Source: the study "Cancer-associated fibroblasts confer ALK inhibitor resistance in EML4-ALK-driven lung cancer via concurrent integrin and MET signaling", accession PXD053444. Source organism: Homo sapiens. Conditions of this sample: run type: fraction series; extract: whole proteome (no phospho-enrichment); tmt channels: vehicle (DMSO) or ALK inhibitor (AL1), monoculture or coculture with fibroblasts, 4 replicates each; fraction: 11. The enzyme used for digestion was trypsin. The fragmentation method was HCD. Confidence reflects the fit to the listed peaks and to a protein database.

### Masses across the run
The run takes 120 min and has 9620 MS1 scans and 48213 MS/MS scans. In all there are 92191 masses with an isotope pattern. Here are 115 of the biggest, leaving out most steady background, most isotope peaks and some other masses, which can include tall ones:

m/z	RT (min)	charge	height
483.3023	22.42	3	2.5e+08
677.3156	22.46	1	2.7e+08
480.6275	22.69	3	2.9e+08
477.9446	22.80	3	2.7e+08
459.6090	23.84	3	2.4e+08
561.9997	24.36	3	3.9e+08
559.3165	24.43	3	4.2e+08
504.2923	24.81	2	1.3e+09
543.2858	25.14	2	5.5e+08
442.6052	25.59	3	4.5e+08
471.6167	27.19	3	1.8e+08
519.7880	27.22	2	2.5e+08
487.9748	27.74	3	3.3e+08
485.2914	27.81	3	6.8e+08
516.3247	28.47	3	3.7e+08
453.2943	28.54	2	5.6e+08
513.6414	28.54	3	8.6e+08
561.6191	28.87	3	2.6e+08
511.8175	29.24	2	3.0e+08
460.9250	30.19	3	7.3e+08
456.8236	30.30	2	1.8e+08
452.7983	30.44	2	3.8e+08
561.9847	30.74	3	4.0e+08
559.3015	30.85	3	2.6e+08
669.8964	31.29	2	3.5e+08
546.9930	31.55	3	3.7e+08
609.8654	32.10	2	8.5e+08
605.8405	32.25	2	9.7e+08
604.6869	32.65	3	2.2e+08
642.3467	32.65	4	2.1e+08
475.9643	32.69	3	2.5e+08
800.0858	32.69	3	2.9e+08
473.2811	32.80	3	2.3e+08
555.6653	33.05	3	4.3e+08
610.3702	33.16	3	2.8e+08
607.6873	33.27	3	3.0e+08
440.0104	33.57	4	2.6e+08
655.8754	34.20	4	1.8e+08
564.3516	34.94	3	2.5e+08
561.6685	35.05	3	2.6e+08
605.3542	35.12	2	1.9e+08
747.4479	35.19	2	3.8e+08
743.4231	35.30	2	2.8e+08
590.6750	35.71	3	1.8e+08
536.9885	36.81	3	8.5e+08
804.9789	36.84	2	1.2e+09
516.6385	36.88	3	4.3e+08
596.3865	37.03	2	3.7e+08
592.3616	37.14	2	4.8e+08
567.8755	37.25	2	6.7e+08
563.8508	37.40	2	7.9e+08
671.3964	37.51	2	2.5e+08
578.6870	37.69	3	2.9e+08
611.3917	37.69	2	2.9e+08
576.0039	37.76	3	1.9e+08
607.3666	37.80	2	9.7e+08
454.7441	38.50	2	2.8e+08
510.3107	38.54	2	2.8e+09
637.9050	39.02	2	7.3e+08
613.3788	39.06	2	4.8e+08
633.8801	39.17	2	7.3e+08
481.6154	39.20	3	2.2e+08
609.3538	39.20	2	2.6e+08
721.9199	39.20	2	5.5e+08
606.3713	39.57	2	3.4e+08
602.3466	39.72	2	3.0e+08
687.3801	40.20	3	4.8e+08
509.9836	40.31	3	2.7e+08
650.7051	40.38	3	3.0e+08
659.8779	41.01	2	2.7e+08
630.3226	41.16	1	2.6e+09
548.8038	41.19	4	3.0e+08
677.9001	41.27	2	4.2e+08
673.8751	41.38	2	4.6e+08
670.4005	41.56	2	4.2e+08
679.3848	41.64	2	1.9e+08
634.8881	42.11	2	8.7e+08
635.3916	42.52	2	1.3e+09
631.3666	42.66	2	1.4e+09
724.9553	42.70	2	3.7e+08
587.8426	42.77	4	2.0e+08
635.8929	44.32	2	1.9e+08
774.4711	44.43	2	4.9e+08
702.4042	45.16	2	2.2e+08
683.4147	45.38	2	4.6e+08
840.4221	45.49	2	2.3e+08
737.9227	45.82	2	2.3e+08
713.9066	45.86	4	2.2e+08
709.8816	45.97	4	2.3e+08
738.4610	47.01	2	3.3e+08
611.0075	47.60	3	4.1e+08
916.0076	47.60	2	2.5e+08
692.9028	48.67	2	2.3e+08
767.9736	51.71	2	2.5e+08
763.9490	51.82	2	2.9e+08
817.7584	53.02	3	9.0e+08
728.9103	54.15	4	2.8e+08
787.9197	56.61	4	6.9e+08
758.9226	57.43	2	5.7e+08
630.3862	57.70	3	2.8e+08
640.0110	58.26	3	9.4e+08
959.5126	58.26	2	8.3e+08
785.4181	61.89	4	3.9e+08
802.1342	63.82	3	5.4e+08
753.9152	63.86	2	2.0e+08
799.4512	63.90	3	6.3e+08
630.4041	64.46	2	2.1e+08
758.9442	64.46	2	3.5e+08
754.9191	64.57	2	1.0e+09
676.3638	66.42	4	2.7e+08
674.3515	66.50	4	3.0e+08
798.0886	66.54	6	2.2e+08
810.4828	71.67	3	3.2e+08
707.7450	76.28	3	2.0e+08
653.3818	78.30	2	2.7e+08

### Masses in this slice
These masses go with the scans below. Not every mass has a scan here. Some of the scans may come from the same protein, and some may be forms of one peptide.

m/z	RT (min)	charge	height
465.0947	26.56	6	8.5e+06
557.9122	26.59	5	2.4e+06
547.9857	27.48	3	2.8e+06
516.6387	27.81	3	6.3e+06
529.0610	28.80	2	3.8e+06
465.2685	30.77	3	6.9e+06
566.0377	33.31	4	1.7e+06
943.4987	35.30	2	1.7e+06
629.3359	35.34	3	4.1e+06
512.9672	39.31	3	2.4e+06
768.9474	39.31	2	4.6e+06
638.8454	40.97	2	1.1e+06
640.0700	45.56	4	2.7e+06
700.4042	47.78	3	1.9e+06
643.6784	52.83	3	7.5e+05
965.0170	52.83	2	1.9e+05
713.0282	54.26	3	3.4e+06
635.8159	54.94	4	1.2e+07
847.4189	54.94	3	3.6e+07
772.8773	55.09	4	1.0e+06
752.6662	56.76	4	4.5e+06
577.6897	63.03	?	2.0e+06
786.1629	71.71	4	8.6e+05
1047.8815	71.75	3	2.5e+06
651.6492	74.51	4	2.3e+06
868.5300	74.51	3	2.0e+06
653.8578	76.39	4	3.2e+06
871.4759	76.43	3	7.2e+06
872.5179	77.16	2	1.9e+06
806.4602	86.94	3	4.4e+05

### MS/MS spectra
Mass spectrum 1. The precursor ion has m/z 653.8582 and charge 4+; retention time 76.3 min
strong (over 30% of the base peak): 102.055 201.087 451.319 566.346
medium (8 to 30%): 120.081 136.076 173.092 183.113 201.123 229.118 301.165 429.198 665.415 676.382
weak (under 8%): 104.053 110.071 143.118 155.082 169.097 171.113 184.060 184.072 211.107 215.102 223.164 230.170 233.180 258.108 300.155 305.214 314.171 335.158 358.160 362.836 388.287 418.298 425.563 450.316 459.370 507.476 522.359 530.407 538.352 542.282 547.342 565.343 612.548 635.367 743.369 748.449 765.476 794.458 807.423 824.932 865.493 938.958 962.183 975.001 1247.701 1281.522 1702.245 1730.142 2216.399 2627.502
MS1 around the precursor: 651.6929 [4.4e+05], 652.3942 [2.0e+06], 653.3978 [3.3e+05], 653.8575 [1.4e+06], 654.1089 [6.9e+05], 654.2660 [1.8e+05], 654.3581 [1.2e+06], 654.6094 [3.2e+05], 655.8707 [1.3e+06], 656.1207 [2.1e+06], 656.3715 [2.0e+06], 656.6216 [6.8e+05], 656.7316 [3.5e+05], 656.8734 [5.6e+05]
What it could be:
#1 [TMTpro]-LEEMVTRLDQEVAEVDK[TMTpro] (99%)
Interpreted peaks:
- 566.35: y2+
- 451.32: y1+
- 102.06: immonium E
- 201.09: AE internal
- 665.42: y3+
- 201.12: VT internal
- 173.09: AE-CO internal
- 183.11: VT-H2O internal
- 676.38: b3+
- 429.20: EVAE internal
- 229.12: LD internal
- 104.05: immonium M
- 794.46: y4+
- 305.21: tag ion
- 865.49: y5+
- 300.16: EVA internal
- 418.30: b1+
- 215.10: VD internal
- 171.11: VA internal
- 807.42: b4+
- 824.93: b11++
- 143.12: VA-CO internal
- 258.11: QE internal
- 547.34: b2+

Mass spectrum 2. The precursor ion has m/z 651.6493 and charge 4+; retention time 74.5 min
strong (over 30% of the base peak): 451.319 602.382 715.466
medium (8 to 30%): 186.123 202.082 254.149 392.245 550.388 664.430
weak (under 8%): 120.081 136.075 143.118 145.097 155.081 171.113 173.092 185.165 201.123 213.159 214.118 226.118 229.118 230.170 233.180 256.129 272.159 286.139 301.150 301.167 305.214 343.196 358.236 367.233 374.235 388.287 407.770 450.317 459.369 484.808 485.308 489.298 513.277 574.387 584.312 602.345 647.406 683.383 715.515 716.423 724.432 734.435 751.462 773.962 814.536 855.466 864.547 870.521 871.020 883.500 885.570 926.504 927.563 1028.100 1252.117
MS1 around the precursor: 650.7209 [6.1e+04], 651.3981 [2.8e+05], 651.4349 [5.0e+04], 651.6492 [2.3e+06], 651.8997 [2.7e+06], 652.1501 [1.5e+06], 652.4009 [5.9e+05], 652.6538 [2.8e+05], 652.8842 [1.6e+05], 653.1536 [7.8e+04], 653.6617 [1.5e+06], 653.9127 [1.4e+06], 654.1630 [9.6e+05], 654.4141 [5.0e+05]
What it could be:
#1 [TMTpro]-SPILVATAVAARGLDISNVK[TMTpro] (99%)
Interpreted peaks:
- 451.32: y1+
- 715.47: b4+
- 602.38: b3+
- 550.39: y2+
- 392.25: b1+
- 202.08: SN internal
- 254.15: VAT-H2O internal
- 664.43: y3+
- 186.12: NV-CO internal
- 814.54: b5+
- 751.46: y4+
- 201.12: IS internal
- 173.09: AT internal
- 305.21: tag ion
- 171.11: VA internal
- 155.08: AT-H2O internal
- 213.16: LV internal
- 871.02: b15++ isotope
- 301.15: SNV internal
- 143.12: VA-CO internal
- 885.57: b6+
- 574.39: a3+
- 773.96: y12++
- 272.16: VAT internal
- 734.44: y4-NH3+
- 145.10: AT-CO internal
- 185.17: LV-CO internal
- 870.52: b15++
- 864.55: y5+
- 229.12: LD internal
- 489.30: b2+
- 214.12: NV internal
- 286.14: GLD internal
- 724.43: y11++
- 647.41: y3-NH3+
- 343.20: VATA internal
- 367.23: y4-H2O++

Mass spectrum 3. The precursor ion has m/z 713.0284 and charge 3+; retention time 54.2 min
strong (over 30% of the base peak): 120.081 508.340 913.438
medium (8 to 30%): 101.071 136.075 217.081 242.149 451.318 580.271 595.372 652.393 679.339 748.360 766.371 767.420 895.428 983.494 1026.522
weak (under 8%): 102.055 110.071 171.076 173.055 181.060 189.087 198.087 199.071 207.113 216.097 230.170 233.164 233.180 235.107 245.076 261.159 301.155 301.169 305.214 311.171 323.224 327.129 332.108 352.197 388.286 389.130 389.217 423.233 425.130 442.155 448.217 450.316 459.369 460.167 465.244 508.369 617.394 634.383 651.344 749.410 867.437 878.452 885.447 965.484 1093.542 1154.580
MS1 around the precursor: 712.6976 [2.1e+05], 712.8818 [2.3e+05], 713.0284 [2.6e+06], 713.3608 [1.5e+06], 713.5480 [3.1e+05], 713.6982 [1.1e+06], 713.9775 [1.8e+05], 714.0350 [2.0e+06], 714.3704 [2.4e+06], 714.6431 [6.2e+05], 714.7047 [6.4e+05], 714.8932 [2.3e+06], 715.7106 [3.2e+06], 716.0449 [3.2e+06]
What it could be:
#1 [TMTpro]-C[Carbamidomethyl]DVSFLQSEDGSGK[TMTpro] (99%)
Interpreted peaks:
- 120.08: immonium F
- 508.34: y2+
- 913.44: b5+
- 652.39: y4+
- 451.32: y1+
- 767.42: y5+
- 748.36: b4-H2O+
- 766.37: b4+
- 595.37: y3+
- 1026.52: b6+
- 679.34: b3+
- 101.07: immonium Q
- 242.15: LQ internal
- 580.27: b2+
- 983.49: y7+
- 217.08: SE internal
- 895.43: b5-H2O+
- 198.09: QS-H2O internal
- 216.10: QS internal
- 332.11: SED internal
- 305.21: tag ion
- 1154.58: b7+
- 199.07: SE-H2O internal
- 885.45: a5+
- 233.16: FL-CO internal
- 102.06: immonium E
- 189.09: SE-CO internal
- 235.11: SF internal
- 965.48: y7-H2O+
- 749.41: y5-H2O+
- 261.16: FL internal
- 460.17: QSED internal
- 465.24: b1+
- 634.38: y4-H2O+
- 207.11: SF-CO internal
- 878.45: y6-H2O+
- 389.13: SEDG internal
- 651.34: a3+
- 389.22: FLQ internal
- 1093.54: y8-H2O+
- 245.08: ED internal
- 173.06: DG internal

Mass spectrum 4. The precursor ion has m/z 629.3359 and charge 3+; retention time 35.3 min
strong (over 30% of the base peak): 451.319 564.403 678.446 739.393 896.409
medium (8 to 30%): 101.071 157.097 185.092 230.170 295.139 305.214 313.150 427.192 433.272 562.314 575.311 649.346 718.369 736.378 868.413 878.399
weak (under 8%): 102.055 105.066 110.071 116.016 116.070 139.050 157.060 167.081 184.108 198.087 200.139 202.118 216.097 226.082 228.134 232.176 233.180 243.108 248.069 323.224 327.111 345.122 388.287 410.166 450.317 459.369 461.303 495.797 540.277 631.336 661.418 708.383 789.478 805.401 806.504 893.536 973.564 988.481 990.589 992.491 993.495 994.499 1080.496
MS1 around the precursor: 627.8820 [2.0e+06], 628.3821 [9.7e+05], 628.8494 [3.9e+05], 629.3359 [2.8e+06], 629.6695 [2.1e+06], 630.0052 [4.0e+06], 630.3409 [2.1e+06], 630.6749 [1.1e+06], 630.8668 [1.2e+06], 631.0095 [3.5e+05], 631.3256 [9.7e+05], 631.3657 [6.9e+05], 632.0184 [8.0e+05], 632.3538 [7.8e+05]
What it could be:
#1 [TMTpro]-QESSC[Carbamidomethyl]PSQNLK[TMTpro] (99%)
Interpreted peaks:
- 451.32: y1+
- 896.41: b5+
- 678.45: y3+
- 564.40: y2+
- 736.38: b4+
- 562.31: b2+
- 313.15: PSQ internal
- 295.14: PSQ-H2O internal
- 185.09: PS internal
- 433.27: b1+
- 649.35: b3+
- 101.07: immonium Q
- 868.41: a5+
- 157.10: PS-CO internal
- 305.21: tag ion
- 427.19: PSQN internal
- 718.37: b4-H2O+
- 878.40: b5-H2O+
- 167.08: PS-H2O internal
- 806.50: y4+
- 661.42: y3-NH3+
- 789.48: y4-NH3+
- 243.11: QN internal
- 990.59: y6+
- 216.10: SQ internal
- 200.14: NL-CO internal
- 495.80: y6++
- 540.28: PSQNL internal
- 1080.50: b7+
- 893.54: y5+
- 631.34: b3-H2O+
- 973.56: y6-NH3+
- 228.13: NL internal
- 102.06: immonium E
- 708.38: a4+
- 345.12: SC[Carbamidomethyl]P internal
- 198.09: SQ-H2O internal
- 248.07: SC[Carbamidomethyl] internal
- 327.11: SC[Carbamidomethyl]P-H2O internal

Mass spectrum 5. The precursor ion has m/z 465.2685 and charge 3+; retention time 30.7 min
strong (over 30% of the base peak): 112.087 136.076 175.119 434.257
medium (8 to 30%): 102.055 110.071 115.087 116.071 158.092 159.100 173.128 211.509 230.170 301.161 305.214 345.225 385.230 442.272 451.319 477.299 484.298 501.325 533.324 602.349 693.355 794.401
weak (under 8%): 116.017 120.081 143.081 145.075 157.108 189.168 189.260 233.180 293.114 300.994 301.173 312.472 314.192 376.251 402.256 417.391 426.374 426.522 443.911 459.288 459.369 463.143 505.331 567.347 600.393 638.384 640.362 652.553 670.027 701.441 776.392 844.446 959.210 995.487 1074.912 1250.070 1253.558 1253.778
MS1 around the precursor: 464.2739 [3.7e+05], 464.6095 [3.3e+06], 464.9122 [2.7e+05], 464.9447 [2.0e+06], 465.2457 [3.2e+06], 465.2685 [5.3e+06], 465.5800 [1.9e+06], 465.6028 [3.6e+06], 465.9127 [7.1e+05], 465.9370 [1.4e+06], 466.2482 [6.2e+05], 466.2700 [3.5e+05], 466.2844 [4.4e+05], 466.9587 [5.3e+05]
What it could be:
#1 [TMTpro]-EVC[Carbamidomethyl]TVVARR (99%)
Interpreted peaks:
- 175.12: y1+
- 112.09: immonium R-NH3
- 434.26: b1+
- 533.32: b2+
- 484.30: y4-NH3+
- 102.06: immonium E
- 385.23: y3-NH3+
- 501.33: y4+
- 158.09: y1-NH3+
- 693.36: b3+
- 794.40: b4+
- 305.21: tag ion
- 402.26: y3+
- 157.11: y1-H2O+
- 701.44: y6+
- 844.45: y7-NH3+
- 600.39: y5+
- 505.33: a2+
- 314.19: y2-NH3+
- 776.39: b4-H2O+

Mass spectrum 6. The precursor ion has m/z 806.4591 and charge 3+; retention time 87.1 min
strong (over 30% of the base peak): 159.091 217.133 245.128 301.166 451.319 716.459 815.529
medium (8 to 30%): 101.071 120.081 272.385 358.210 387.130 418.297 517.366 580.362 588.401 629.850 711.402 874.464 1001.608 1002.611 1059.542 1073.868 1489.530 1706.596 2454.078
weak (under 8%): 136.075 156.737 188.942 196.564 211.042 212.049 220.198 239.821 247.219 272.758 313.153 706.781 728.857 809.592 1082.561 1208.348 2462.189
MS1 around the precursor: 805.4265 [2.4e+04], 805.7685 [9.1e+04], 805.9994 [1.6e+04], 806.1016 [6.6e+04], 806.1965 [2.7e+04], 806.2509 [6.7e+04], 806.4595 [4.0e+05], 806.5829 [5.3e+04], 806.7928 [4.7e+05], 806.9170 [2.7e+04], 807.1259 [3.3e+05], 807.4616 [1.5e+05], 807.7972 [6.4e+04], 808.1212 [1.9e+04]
What it could be:
#1 [TMTpro]-IVAQVWPFLGQYMEK[TMTpro] (99%)
Interpreted peaks:
- 159.09: immonium W
- 815.53: b5+
- 217.13: PF-CO internal
- 245.13: PF internal
- 451.32: y1+
- 716.46: b4+
- 580.36: y2+
- 874.46: y4+
- 1002.61: b6+ isotope
- 711.40: y3+
- 1001.61: b6+
- 120.08: immonium F
- 1059.54: y6+
- 418.30: b1+
- 588.40: b3+
- 517.37: b2+
- 101.07: immonium Q
- 358.21: PFL internal
- 136.08: immonium Y

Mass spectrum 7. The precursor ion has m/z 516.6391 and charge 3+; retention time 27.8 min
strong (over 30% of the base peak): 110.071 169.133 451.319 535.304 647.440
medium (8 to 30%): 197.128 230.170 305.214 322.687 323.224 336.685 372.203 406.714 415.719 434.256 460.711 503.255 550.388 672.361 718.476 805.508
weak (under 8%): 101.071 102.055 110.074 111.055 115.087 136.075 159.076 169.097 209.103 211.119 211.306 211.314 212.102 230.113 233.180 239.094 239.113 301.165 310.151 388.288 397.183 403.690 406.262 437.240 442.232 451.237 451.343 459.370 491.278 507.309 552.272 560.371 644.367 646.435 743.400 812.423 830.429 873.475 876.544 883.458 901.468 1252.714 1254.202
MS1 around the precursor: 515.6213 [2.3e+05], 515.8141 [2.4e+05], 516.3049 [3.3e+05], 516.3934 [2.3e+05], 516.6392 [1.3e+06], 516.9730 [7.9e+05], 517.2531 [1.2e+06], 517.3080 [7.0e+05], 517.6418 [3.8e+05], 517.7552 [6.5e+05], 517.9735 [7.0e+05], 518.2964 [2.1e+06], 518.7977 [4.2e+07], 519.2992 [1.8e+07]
What it could be:
#1 [TMTpro]-ETHASAPVK[TMTpro] (99%)
Interpreted peaks:
- 647.44: y3+
- 110.07: immonium H
- 451.32: y1+
- 169.13: PV-CO internal
- 535.30: b2+
- 434.26: b1+
- 550.39: y2+
- 336.69: b3++
- 805.51: y5+
- 718.48: y4+
- 415.72: b5++
- 197.13: PV internal
- 305.21: tag ion
- 406.71: b5-H2O++
- 372.20: b4++
- 672.36: b3+
- 442.23: b6-H2O++
- 901.47: b6+
- 239.11: TH internal
- 876.54: y6+
- 830.43: b5+
- 212.10: ASA-H2O internal
- 102.06: immonium E
- 159.08: AS internal
- 451.24: b6++
- 743.40: b4+
- 883.46: b6-H2O+
- 209.10: HA internal
- 644.37: a3+
- 169.10: AP internal
- 310.15: THA internal
- 507.31: y7++
- 812.42: b5-H2O+
- 211.12: TH-CO internal
- 230.11: ASA internal
- 397.18: THAS internal
- 873.48: a6+
- 406.26: a1+

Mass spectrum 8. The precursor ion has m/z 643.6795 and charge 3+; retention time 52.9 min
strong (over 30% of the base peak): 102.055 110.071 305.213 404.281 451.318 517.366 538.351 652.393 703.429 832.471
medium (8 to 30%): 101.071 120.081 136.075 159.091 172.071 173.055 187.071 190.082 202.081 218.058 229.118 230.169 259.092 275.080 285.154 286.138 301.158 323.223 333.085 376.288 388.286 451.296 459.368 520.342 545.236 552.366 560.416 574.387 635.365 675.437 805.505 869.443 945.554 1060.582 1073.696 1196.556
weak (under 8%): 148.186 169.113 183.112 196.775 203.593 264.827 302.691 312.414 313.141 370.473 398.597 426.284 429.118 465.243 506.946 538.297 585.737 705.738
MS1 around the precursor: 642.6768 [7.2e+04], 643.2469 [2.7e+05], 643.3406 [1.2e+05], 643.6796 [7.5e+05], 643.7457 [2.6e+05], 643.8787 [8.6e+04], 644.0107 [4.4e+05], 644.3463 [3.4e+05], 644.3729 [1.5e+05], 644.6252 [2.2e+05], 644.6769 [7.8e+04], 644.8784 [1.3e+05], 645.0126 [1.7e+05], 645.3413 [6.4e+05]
What it could be:
#1 [TMTpro]-VLGEELDGC[Carbamidomethyl]NSK[TMTpro] (99%)
Interpreted peaks:
- 451.32: y1+
- 832.47: b5+
- 102.06: immonium E
- 404.28: b1+
- 652.39: y3+
- 538.35: y2+
- 517.37: b2+
- 703.43: b4+
- 305.21: tag ion
- 635.37: y3-NH3+
- 945.55: b6+
- 574.39: b3+
- 218.06: GC[Carbamidomethyl] internal
- 187.07: GE internal
- 1060.58: b7+
- 275.08: C[Carbamidomethyl]N internal
- 333.09: DGC[Carbamidomethyl] internal
- 173.06: DG internal
- 869.44: y5+
- 286.14: LDG internal
- 202.08: NS internal
- 229.12: LD internal
- 376.29: a1+
- 259.09: EE internal
- 675.44: a4+
- 520.34: y2-H2O+

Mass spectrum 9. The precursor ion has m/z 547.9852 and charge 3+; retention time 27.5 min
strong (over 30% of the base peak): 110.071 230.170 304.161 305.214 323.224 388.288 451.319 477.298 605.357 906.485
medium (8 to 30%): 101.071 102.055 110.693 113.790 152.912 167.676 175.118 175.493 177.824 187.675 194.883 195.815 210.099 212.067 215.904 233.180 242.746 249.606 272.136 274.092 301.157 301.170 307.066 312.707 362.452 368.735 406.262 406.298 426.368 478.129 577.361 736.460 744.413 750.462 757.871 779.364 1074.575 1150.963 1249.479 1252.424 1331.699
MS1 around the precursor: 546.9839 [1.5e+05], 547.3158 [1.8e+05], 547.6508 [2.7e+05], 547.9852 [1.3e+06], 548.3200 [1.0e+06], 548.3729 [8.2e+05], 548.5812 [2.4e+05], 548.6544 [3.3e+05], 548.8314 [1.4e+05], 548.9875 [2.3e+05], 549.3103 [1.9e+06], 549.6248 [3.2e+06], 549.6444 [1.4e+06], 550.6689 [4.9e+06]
What it could be:
#1 [TMTpro]-TAQVSDERK[TMTpro] (90%)
Interpreted peaks:
- 305.21: tag ion
- 906.49: b6+
- 605.36: b3+
- 451.32: y1+
- 477.30: b2+
- 406.26: b1+
- 101.07: immonium Q
- 368.74: y3++
- 736.46: y3+
- 102.06: immonium E
- 577.36: a3+

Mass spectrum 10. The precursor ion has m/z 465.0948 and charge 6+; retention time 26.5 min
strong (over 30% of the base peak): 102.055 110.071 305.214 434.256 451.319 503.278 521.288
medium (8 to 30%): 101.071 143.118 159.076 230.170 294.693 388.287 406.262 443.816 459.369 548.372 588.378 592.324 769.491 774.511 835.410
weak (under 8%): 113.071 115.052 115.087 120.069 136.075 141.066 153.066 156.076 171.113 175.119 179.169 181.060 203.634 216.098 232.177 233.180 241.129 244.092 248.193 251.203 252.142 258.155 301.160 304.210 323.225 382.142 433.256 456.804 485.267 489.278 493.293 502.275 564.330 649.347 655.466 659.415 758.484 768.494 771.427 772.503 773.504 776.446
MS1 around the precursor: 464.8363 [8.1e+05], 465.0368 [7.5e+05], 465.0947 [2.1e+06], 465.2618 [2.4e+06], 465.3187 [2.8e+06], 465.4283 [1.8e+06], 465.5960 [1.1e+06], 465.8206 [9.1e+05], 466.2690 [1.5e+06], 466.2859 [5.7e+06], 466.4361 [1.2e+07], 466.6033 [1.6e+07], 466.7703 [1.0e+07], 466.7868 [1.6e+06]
What it could be:
#1 [TMTpro]-ESAGADTRPTVRPRNDVAHK[TMTpro] (90%)
Interpreted peaks:
- 434.26: b1+
- 305.21: tag ion
- 110.07: immonium H
- 521.29: b2+
- 451.32: y1+
- 503.28: b2-H2O+
- 102.06: immonium E
- 143.12: VA-CO internal
- 159.08: SA internal
- 406.26: a1+
- 835.41: b6+
- 588.38: y2+
- 294.69: y2++
- 592.32: b3+
- 758.48: y4+
- 171.11: VA internal
- 649.35: b4+
- 493.29: a2+
- 258.16: TR internal
- 141.07: SA-H2O internal
- 564.33: a3+
- 216.10: SAG internal
- 659.42: y3+
- 244.09: GAD internal

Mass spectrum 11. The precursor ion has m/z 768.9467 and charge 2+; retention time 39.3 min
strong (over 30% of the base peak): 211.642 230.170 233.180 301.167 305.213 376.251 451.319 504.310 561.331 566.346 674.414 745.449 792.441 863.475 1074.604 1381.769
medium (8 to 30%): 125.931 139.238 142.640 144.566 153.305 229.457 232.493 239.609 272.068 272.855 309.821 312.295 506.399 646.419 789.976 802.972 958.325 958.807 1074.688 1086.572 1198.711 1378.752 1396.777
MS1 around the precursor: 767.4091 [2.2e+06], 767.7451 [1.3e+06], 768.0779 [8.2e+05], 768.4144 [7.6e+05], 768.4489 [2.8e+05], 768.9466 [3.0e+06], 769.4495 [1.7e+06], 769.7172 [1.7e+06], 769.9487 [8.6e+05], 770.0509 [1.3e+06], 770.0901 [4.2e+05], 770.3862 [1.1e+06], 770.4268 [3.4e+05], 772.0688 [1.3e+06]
What it could be:
#1 [TMTpro]-AQGIAPEDK[TMTpro] (99%)
Interpreted peaks:
- 745.45: b5+
- 792.44: y4+
- 674.41: b4+
- 451.32: y1+
- 376.25: b1+
- 863.48: y5+
- 504.31: b2+
- 561.33: b3+
- 305.21: tag ion
- 566.35: y2+
- 646.42: a4+
- 1086.57: b8+

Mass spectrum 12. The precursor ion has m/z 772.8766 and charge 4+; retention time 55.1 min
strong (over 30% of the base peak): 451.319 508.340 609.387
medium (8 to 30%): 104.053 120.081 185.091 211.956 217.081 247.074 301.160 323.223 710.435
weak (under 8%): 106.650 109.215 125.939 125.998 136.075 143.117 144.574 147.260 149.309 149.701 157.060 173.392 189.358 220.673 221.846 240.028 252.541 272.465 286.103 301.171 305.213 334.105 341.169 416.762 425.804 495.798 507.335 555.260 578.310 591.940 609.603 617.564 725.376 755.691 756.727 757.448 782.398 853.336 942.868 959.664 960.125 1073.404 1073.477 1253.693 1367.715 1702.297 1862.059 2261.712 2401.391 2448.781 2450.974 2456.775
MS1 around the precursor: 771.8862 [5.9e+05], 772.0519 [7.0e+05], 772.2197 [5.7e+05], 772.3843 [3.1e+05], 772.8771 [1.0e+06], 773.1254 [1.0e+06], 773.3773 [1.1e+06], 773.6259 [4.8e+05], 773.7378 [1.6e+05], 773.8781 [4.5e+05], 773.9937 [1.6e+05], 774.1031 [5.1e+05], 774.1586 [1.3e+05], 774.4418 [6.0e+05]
What it could be:
#1 [TMTpro]-TDGFGIDTC[Carbamidomethyl]RSMVAVM[Oxidation]DSDTTGK[TMTpro] (50%)
#2 [TMTpro]-TDGFGIDTC[Carbamidomethyl]RSM[Oxidation]VAVMDSDTTGK[TMTpro] (40%)
These differ only in where the modification sits.
Interpreted peaks, assuming the first:
- 508.34: y2+
- 451.32: y1+
- 609.39: y3+
- 104.05: immonium M
- 120.08: immonium F
- 217.08: DT internal
- 710.44: y4+
- 782.40: b5+
- 725.38: b4+
- 305.21: tag ion
- 578.31: b3+

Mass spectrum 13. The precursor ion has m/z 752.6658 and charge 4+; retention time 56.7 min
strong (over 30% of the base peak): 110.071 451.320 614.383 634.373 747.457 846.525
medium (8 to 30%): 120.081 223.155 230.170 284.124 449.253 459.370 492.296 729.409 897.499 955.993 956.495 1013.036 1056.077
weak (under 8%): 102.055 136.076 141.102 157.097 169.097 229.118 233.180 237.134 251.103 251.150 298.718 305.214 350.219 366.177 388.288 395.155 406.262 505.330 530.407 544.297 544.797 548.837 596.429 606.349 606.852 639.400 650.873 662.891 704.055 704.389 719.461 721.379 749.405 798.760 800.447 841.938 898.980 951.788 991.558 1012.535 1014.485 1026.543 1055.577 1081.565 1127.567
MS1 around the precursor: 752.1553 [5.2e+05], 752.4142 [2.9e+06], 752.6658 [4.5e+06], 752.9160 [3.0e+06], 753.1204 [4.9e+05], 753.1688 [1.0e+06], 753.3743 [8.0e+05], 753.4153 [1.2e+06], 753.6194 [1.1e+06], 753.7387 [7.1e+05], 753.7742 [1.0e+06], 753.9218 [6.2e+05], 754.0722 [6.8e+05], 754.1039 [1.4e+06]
What it could be:
#1 [TMTpro]-TVEIVHIDIADRSQVEPADYK[TMTpro] isolated at M+1 (99%)
Interpreted peaks:
- 110.07: immonium H
- 846.53: b5+
- 451.32: y1+
- 747.46: b4+
- 634.37: b3+
- 614.38: y2+
- 897.50: y5+
- 492.30: b6++
- 449.25: y5++
- 729.41: y3+
- 956.50: y14++ isotope
- 1056.08: b16++ isotope
- 1013.04: y15++ isotope
- 284.12: PAD internal
- 223.16: HI-CO internal
- 955.99: y14++
- 251.15: HI internal
- 800.45: y4+
- 704.39: b16+++ isotope
- 169.10: PA internal
- 305.21: tag ion
- 406.26: b1+
- 1012.54: y15++
- 548.84: b7++
- 1055.58: b16++
- 136.08: immonium Y
- 141.10: PA-CO internal
- 606.85: b8++ isotope
- 606.35: b8++
- 505.33: b2+
- 237.13: VH internal
- 102.06: immonium E
- 366.18: HID internal
- 229.12: VE internal
- 1026.54: y6+
- 719.46: a4+
- 841.94: y12++
- 350.22: IVH internal
- 704.06: b16+++
- 662.89: b9++

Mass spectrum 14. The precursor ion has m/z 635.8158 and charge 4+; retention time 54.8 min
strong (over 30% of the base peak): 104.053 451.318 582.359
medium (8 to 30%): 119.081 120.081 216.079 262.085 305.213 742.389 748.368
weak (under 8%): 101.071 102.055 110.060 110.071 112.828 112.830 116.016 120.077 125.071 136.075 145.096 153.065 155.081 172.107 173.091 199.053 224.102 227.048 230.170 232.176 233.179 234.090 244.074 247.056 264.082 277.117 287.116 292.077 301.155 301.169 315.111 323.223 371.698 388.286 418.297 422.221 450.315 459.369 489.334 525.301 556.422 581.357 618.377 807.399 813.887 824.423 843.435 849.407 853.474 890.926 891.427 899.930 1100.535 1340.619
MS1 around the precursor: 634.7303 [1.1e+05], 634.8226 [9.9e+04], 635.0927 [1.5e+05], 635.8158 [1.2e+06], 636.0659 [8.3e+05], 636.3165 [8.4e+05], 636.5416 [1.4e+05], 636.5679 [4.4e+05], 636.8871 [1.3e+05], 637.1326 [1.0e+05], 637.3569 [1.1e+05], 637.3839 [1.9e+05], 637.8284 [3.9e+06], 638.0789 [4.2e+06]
What it could be:
#1 [TMTpro]-LAEQAERYDDMATC[Carbamidomethyl]MK[TMTpro] (99%)
Interpreted peaks:
- 451.32: y1+
- 582.36: y2+
- 104.05: immonium M
- 742.39: y3+
- 262.09: TC[Carbamidomethyl] internal
- 748.37: b10++
- 305.21: tag ion
- 418.30: b1+
- 264.08: C[Carbamidomethyl]M-CO internal
- 102.06: immonium E
- 849.41: b12++
- 155.08: AT-H2O internal
- 489.33: b2+
- 843.44: y4+
- 618.38: b3+
- 813.89: b11++
- 101.07: immonium Q
- 234.09: TC[Carbamidomethyl]-CO internal
- 136.08: immonium Y
- 173.09: AT internal
- 145.10: AT-CO internal
- 891.43: b13-H2O++ isotope
- 244.07: TC[Carbamidomethyl]-H2O internal
- 899.93: b13++
- 890.93: b13-H2O++
- 292.08: C[Carbamidomethyl]M internal
- 371.70: y3++
- 422.22: y4++

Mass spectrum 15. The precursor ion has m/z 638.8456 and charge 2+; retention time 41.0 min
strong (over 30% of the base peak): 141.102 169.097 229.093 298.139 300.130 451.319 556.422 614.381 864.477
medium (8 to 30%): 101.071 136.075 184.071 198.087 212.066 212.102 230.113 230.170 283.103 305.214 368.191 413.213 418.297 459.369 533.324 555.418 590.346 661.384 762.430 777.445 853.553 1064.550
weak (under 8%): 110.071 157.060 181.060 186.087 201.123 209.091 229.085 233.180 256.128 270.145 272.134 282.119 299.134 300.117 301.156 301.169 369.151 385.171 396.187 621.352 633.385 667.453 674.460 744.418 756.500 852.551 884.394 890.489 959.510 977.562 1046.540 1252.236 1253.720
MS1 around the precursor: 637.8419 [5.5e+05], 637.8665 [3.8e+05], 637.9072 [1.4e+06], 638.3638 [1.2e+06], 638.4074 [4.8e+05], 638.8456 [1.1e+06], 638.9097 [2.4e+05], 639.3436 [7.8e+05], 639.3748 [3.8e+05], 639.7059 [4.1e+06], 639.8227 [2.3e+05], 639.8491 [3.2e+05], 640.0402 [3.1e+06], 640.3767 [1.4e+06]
What it could be:
#1 NNALSYYK[TMTpro] (99%)
Interpreted peaks:
- 300.13: b3+
- 229.09: b2+
- 451.32: y1+
- 614.38: y2+
- 864.48: y4+
- 212.07: b2-NH3+
- 777.45: y3+
- 283.10: b3-NH3+
- 305.21: tag ion
- 136.08: immonium Y
- 413.21: b4+
- 396.19: b4-NH3+
- 977.56: y5+
- 272.13: a3+
- 282.12: b3-H2O+

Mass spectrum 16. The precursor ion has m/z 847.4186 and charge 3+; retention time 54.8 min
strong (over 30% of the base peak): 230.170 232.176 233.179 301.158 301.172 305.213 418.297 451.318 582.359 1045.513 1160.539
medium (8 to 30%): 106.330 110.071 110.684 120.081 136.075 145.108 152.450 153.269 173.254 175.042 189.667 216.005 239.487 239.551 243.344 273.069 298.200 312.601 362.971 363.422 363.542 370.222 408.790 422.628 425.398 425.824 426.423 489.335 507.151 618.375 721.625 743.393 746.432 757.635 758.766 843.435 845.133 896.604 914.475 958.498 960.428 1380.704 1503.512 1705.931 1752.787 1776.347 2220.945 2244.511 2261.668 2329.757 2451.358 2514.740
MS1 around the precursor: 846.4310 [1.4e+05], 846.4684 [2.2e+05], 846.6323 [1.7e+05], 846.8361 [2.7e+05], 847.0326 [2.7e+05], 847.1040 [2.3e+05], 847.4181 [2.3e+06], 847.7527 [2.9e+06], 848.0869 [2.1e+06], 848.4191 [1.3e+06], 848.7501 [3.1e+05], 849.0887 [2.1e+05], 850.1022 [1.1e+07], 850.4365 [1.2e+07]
Same neutral mass as scan 14, in a different charge state and at about the same time. Shared peaks include scan 14's b1+, b2+, b3+, y1+, y2+ and y4+.
What it could be:
#1 [TMTpro]-LAEQAERYDDMATC[Carbamidomethyl]MK[TMTpro] (99%)
Interpreted peaks:
- 451.32: y1+
- 418.30: b1+
- 1045.51: y6+
- 305.21: tag ion
- 1160.54: y7+
- 582.36: y2+
- 914.48: y5+
- 843.44: y4+
- 489.34: b2+
- 136.08: immonium Y
- 618.38: b3+
- 1380.70: b9+
- 746.43: b4+

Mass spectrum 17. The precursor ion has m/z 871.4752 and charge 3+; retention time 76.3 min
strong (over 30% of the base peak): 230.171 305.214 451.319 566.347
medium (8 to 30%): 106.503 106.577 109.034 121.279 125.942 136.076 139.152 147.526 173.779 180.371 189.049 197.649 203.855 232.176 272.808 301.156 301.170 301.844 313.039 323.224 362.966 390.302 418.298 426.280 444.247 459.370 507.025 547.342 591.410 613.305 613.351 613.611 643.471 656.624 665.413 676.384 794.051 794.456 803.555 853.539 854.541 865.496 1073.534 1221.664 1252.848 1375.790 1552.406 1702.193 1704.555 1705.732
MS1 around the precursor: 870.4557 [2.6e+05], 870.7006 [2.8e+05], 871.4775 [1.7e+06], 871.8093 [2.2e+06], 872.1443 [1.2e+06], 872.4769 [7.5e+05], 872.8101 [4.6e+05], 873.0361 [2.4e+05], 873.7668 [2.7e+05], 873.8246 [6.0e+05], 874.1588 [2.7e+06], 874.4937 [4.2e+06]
Same neutral mass as scan 1, in a different charge state and at about the same time. Recurring here: that scan's b1+, b2+, b3+, y1+, y2+, y3+, y4+ and y5+.
What it could be:
#1 [TMTpro]-LEEMVTRLDQEVAEVDK[TMTpro] (99%)
Interpreted peaks:
- 451.32: y1+
- 566.35: y2+
- 305.21: tag ion
- 418.30: b1+
- 1221.66: y8+
- 865.50: y5+
- 665.41: y3+
- 794.46: y4+
- 547.34: b2+
- 676.38: b3+
- 390.30: a1+

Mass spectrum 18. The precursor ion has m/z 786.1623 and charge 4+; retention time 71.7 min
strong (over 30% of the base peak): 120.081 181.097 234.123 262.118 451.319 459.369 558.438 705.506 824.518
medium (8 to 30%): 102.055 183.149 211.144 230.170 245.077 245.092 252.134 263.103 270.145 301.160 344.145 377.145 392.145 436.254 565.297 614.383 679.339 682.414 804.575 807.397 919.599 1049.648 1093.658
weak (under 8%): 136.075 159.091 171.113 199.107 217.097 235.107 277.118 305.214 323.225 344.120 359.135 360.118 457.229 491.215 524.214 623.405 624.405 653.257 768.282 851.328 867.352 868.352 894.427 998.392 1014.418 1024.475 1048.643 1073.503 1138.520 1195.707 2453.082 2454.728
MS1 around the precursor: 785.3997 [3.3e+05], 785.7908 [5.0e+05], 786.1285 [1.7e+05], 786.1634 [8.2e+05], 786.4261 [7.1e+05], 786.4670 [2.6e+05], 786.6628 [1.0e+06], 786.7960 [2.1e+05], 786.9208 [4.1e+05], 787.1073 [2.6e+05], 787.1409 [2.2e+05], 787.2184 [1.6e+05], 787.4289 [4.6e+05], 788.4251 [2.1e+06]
What it could be:
#1 [TMTpro]-MENQSENNDIDEVIIPTAPLYK[TMTpro] (90%)
Interpreted peaks:
- 824.52: y4+
- 451.32: y1+
- 614.38: y2+
- 1093.66: y7+
- 436.25: b1+
- 807.40: b4+
- 565.30: b2+
- 102.06: immonium E
- 679.34: b3+
- 305.21: tag ion
- 136.08: immonium Y
- 894.43: b5+

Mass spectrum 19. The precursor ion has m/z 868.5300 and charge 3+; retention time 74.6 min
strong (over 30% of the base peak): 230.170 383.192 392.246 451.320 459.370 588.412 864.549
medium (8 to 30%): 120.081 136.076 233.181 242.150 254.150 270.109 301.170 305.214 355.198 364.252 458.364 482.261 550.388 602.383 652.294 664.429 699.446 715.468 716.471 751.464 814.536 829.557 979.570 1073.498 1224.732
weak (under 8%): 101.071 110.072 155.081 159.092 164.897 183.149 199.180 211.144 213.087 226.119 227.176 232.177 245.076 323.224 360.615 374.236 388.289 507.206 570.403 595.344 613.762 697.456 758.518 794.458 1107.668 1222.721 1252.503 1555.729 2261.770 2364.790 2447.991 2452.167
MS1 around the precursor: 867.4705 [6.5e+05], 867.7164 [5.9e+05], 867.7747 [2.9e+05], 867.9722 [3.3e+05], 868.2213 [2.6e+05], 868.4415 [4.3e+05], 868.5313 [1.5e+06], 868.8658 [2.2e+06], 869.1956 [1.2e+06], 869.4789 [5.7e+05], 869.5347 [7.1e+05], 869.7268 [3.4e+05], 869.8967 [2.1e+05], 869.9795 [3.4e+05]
The same neutral mass as scan 2, in a different charge state and at about the same time. Recurring here: that scan's b3+, b4+, b5+, y1+, y2+, y3+, y4+ and y5+.
What it could be:
#1 [TMTpro]-SPILVATAVAARGLDISNVK[TMTpro] (99%)
Interpreted peaks:
- 392.25: b1+
- 451.32: y1+
- 864.55: y5+
- 305.21: tag ion
- 715.47: b4+
- 751.46: y4+
- 602.38: b3+
- 550.39: y2+
- 979.57: y6+
- 814.54: b5+
- 364.25: a1+
- 242.15: AVA internal
- 664.43: y3+
- 697.46: b4-H2O+

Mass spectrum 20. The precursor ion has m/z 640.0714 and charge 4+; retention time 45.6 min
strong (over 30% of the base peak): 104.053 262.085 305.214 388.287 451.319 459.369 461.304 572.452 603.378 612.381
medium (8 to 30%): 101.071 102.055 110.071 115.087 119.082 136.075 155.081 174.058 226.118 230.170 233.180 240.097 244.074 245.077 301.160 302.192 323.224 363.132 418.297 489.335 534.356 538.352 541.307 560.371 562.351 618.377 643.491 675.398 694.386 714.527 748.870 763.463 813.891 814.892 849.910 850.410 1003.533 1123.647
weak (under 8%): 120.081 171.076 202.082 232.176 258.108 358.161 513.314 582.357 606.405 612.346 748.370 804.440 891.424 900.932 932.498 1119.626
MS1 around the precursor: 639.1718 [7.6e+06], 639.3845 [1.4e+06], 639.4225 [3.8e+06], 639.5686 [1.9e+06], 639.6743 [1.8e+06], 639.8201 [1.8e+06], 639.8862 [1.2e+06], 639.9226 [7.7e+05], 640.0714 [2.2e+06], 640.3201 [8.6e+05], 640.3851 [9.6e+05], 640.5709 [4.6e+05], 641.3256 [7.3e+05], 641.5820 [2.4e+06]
What it could be:
#1 [TMTpro]-LAEQAERYDDM[Oxidation]ATC[Carbamidomethyl]MK[TMTpro] isolated at M+1 (20%)
#2 [TMTpro]-LAEQAERYDDMATC[Carbamidomethyl]M[Oxidation]K[TMTpro] isolated at M+1 (15%)
These differ only in where the modification sits.
Interpreted peaks, assuming the first:
- 305.21: tag ion
- 451.32: y1+
- 104.05: immonium M
- 102.06: immonium E
- 618.38: b3+
- 101.07: immonium Q
- 418.30: b1+
- 489.34: b2+
- 748.87: b10++ isotope
- 136.08: immonium Y
- 748.37: b10++
- 582.36: y2+

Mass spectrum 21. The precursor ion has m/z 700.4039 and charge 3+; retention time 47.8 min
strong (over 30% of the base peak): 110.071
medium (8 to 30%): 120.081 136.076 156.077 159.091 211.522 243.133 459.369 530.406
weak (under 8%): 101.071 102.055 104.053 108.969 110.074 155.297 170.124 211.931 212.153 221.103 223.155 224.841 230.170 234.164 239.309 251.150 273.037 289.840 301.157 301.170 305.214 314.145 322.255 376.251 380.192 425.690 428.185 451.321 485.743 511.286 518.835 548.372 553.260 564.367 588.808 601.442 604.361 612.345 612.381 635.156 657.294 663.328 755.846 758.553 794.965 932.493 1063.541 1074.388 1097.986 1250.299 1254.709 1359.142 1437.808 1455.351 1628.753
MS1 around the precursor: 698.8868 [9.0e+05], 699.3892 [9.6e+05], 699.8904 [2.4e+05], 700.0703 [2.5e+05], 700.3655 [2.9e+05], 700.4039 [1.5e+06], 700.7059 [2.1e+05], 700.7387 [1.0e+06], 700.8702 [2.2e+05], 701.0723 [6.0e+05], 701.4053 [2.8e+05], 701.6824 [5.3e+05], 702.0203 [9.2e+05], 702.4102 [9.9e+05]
What it could be:
#1 [TMTpro]-AVEK[TMTpro]PPQTEHIEL (90%)
Interpreted peaks:
- 110.07: immonium H
- 243.13: y2-H2O+
- 376.25: b1+
- 1063.54: y9+
- 305.21: tag ion
- 102.06: immonium E
- 511.29: y4+
- 553.26: PPQTE internal
- 101.07: immonium Q
- 604.36: b3+
- 380.19: EHI internal
- 518.84: b4++
- 794.97: b9++

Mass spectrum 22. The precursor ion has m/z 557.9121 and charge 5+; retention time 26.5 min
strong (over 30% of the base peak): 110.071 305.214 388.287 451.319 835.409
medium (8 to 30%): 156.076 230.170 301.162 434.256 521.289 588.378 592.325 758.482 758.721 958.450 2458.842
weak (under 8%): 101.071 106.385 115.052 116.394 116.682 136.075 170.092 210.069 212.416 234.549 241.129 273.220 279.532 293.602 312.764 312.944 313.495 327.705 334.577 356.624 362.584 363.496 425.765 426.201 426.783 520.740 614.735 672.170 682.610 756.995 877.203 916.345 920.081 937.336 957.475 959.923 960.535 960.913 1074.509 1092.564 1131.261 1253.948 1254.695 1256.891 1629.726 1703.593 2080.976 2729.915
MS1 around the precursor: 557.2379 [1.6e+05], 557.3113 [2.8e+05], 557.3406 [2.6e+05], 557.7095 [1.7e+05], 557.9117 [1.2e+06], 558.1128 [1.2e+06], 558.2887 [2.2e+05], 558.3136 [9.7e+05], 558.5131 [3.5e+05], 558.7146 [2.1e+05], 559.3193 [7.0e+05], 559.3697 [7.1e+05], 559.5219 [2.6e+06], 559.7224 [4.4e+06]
The same neutral mass as scan 10, at another charge and at about the same time. Shared peaks include that scan's b1+, b2+, b3+, b6+, y1+, y2+ and y4+.
What it could be:
#1 [TMTpro]-ESAGADTRPTVRPRNDVAHK[TMTpro] (90%)
Interpreted peaks:
- 835.41: b6+
- 451.32: y1+
- 110.07: immonium H
- 305.21: tag ion
- 588.38: y2+
- 434.26: b1+
- 758.48: y4+
- 592.33: b3+
- 521.29: b2+
- 1092.56: b8+

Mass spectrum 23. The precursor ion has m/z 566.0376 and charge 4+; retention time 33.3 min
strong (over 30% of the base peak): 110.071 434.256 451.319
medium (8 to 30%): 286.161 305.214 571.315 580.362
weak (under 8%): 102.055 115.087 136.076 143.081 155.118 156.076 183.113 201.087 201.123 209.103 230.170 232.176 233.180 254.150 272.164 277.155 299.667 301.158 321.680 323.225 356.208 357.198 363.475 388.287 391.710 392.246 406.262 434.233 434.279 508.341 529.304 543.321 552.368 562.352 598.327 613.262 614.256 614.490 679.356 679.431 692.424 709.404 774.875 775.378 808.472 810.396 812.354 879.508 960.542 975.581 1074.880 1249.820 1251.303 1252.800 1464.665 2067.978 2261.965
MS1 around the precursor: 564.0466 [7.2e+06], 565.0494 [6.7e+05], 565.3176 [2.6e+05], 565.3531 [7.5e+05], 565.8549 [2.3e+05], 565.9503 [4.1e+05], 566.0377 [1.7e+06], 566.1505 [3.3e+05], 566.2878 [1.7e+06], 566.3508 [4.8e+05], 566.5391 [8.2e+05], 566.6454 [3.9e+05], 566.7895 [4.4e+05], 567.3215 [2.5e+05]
What it could be:
#1 [TMTpro]-EHAASLC[Carbamidomethyl]RC[Carbamidomethyl]YEEK[TMTpro] (99%)
Interpreted peaks:
- 110.07: immonium H
- 434.26: b1+
- 451.32: y1+
- 580.36: y2+
- 571.32: b2+
- 286.16: b2++
- 305.21: tag ion
- 136.08: immonium Y
- 102.06: immonium E
- 357.20: b4++
- 321.68: b3++
- 562.35: y2-H2O+
- 115.09: AA-CO internal
- 709.40: y3+
- 209.10: HA internal
- 143.08: AA internal
- 810.40: y10++
- 201.12: SL internal
- 406.26: a1+
- 543.32: a2+
- 775.38: y9++ isotope
- 183.11: SL-H2O internal
- 774.88: y9++
- 391.71: b5-H2O++
- 277.16: b2-H2O++

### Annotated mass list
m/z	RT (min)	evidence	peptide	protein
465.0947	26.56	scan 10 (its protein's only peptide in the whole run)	[TMTpro]-ESAGADTRPTVRPRNDVAHK[TMTpro]	NDUFS3 (rests on one peptide)
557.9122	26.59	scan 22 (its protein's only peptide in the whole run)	[TMTpro]-ESAGADTRPTVRPRNDVAHK[TMTpro]	NDUFS3 (rests on one peptide)
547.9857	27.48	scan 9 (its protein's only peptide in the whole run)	[TMTpro]-TAQVSDERK[TMTpro]	RFC1 (rests on one peptide)
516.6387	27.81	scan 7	[TMTpro]-ETHASAPVK[TMTpro]	HK2
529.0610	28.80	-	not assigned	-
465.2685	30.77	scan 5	[TMTpro]-EVC[Carbamidomethyl]TVVARR	HK2
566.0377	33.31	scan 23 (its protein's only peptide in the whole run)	[TMTpro]-EHAASLC[Carbamidomethyl]RC[Carbamidomethyl]YEEK[TMTpro]	COMMD4 (rests on one peptide)
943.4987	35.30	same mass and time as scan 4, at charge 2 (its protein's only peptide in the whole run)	[TMTpro]-QESSC[Carbamidomethyl]PSQNLK[TMTpro]	APPL2 (rests on one peptide)
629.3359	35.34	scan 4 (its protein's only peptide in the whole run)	[TMTpro]-QESSC[Carbamidomethyl]PSQNLK[TMTpro]	APPL2 (rests on one peptide)
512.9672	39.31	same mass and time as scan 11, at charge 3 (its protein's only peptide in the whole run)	[TMTpro]-AQGIAPEDK[TMTpro]	PPID (rests on one peptide)
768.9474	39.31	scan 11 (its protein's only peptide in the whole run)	[TMTpro]-AQGIAPEDK[TMTpro]	PPID (rests on one peptide)
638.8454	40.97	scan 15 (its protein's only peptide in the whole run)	NNALSYYK[TMTpro]	CERT1 (rests on one peptide)
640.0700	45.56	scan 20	[TMTpro]-LAEQAERYDDM[Oxidation]ATC[Carbamidomethyl]MK[TMTpro] isolated at M+1 (only a guess)	YWHAQ, if the peptide is right
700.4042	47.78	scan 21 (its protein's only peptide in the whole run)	[TMTpro]-AVEK[TMTpro]PPQTEHIEL	CES1 (rests on one peptide)
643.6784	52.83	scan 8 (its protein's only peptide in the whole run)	[TMTpro]-VLGEELDGC[Carbamidomethyl]NSK[TMTpro]	SYNE1 (rests on one peptide)
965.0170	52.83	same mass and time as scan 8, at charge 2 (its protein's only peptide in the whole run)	[TMTpro]-VLGEELDGC[Carbamidomethyl]NSK[TMTpro]	SYNE1 (rests on one peptide)
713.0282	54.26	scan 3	[TMTpro]-C[Carbamidomethyl]DVSFLQSEDGSGK[TMTpro]	HK2
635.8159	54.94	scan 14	[TMTpro]-LAEQAERYDDMATC[Carbamidomethyl]MK[TMTpro]	YWHAQ
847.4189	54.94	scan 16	[TMTpro]-LAEQAERYDDMATC[Carbamidomethyl]MK[TMTpro]	YWHAQ
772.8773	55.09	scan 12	[TMTpro]-TDGFGIDTC[Carbamidomethyl]RSMVAVM[Oxidation]DSDTTGK[TMTpro] (site uncertain)	CAPNS1
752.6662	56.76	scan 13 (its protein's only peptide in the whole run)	[TMTpro]-TVEIVHIDIADRSQVEPADYK[TMTpro] isolated at M+1	PITPNB (rests on one peptide)
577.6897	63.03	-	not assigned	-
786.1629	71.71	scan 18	[TMTpro]-MENQSENNDIDEVIIPTAPLYK[TMTpro]	TSG101
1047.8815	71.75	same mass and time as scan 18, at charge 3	[TMTpro]-MENQSENNDIDEVIIPTAPLYK[TMTpro]	TSG101
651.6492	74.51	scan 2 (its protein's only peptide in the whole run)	[TMTpro]-SPILVATAVAARGLDISNVK[TMTpro]	DDX3X (rests on one peptide)
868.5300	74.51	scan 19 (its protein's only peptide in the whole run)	[TMTpro]-SPILVATAVAARGLDISNVK[TMTpro]	DDX3X (rests on one peptide)
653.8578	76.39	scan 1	[TMTpro]-LEEMVTRLDQEVAEVDK[TMTpro]	TSG101
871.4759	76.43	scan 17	[TMTpro]-LEEMVTRLDQEVAEVDK[TMTpro]	TSG101
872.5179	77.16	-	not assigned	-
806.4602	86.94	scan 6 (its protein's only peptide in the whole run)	[TMTpro]-IVAQVWPFLGQYMEK[TMTpro]	ESYT1 (rests on one peptide)

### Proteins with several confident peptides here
- Scans 1, 17 and 18: 2 peptides of Tumor susceptibility gene 101 protein (TSG101, Q99816). These scans cover residues 270-286 and 305-326 of its 390 residues.
- Scans 3, 5 and 7: 3 peptides of Hexokinase-2 (HK2, P52789). These scans cover residues 502-510, 821-829 and 886-899 of its 917 residues.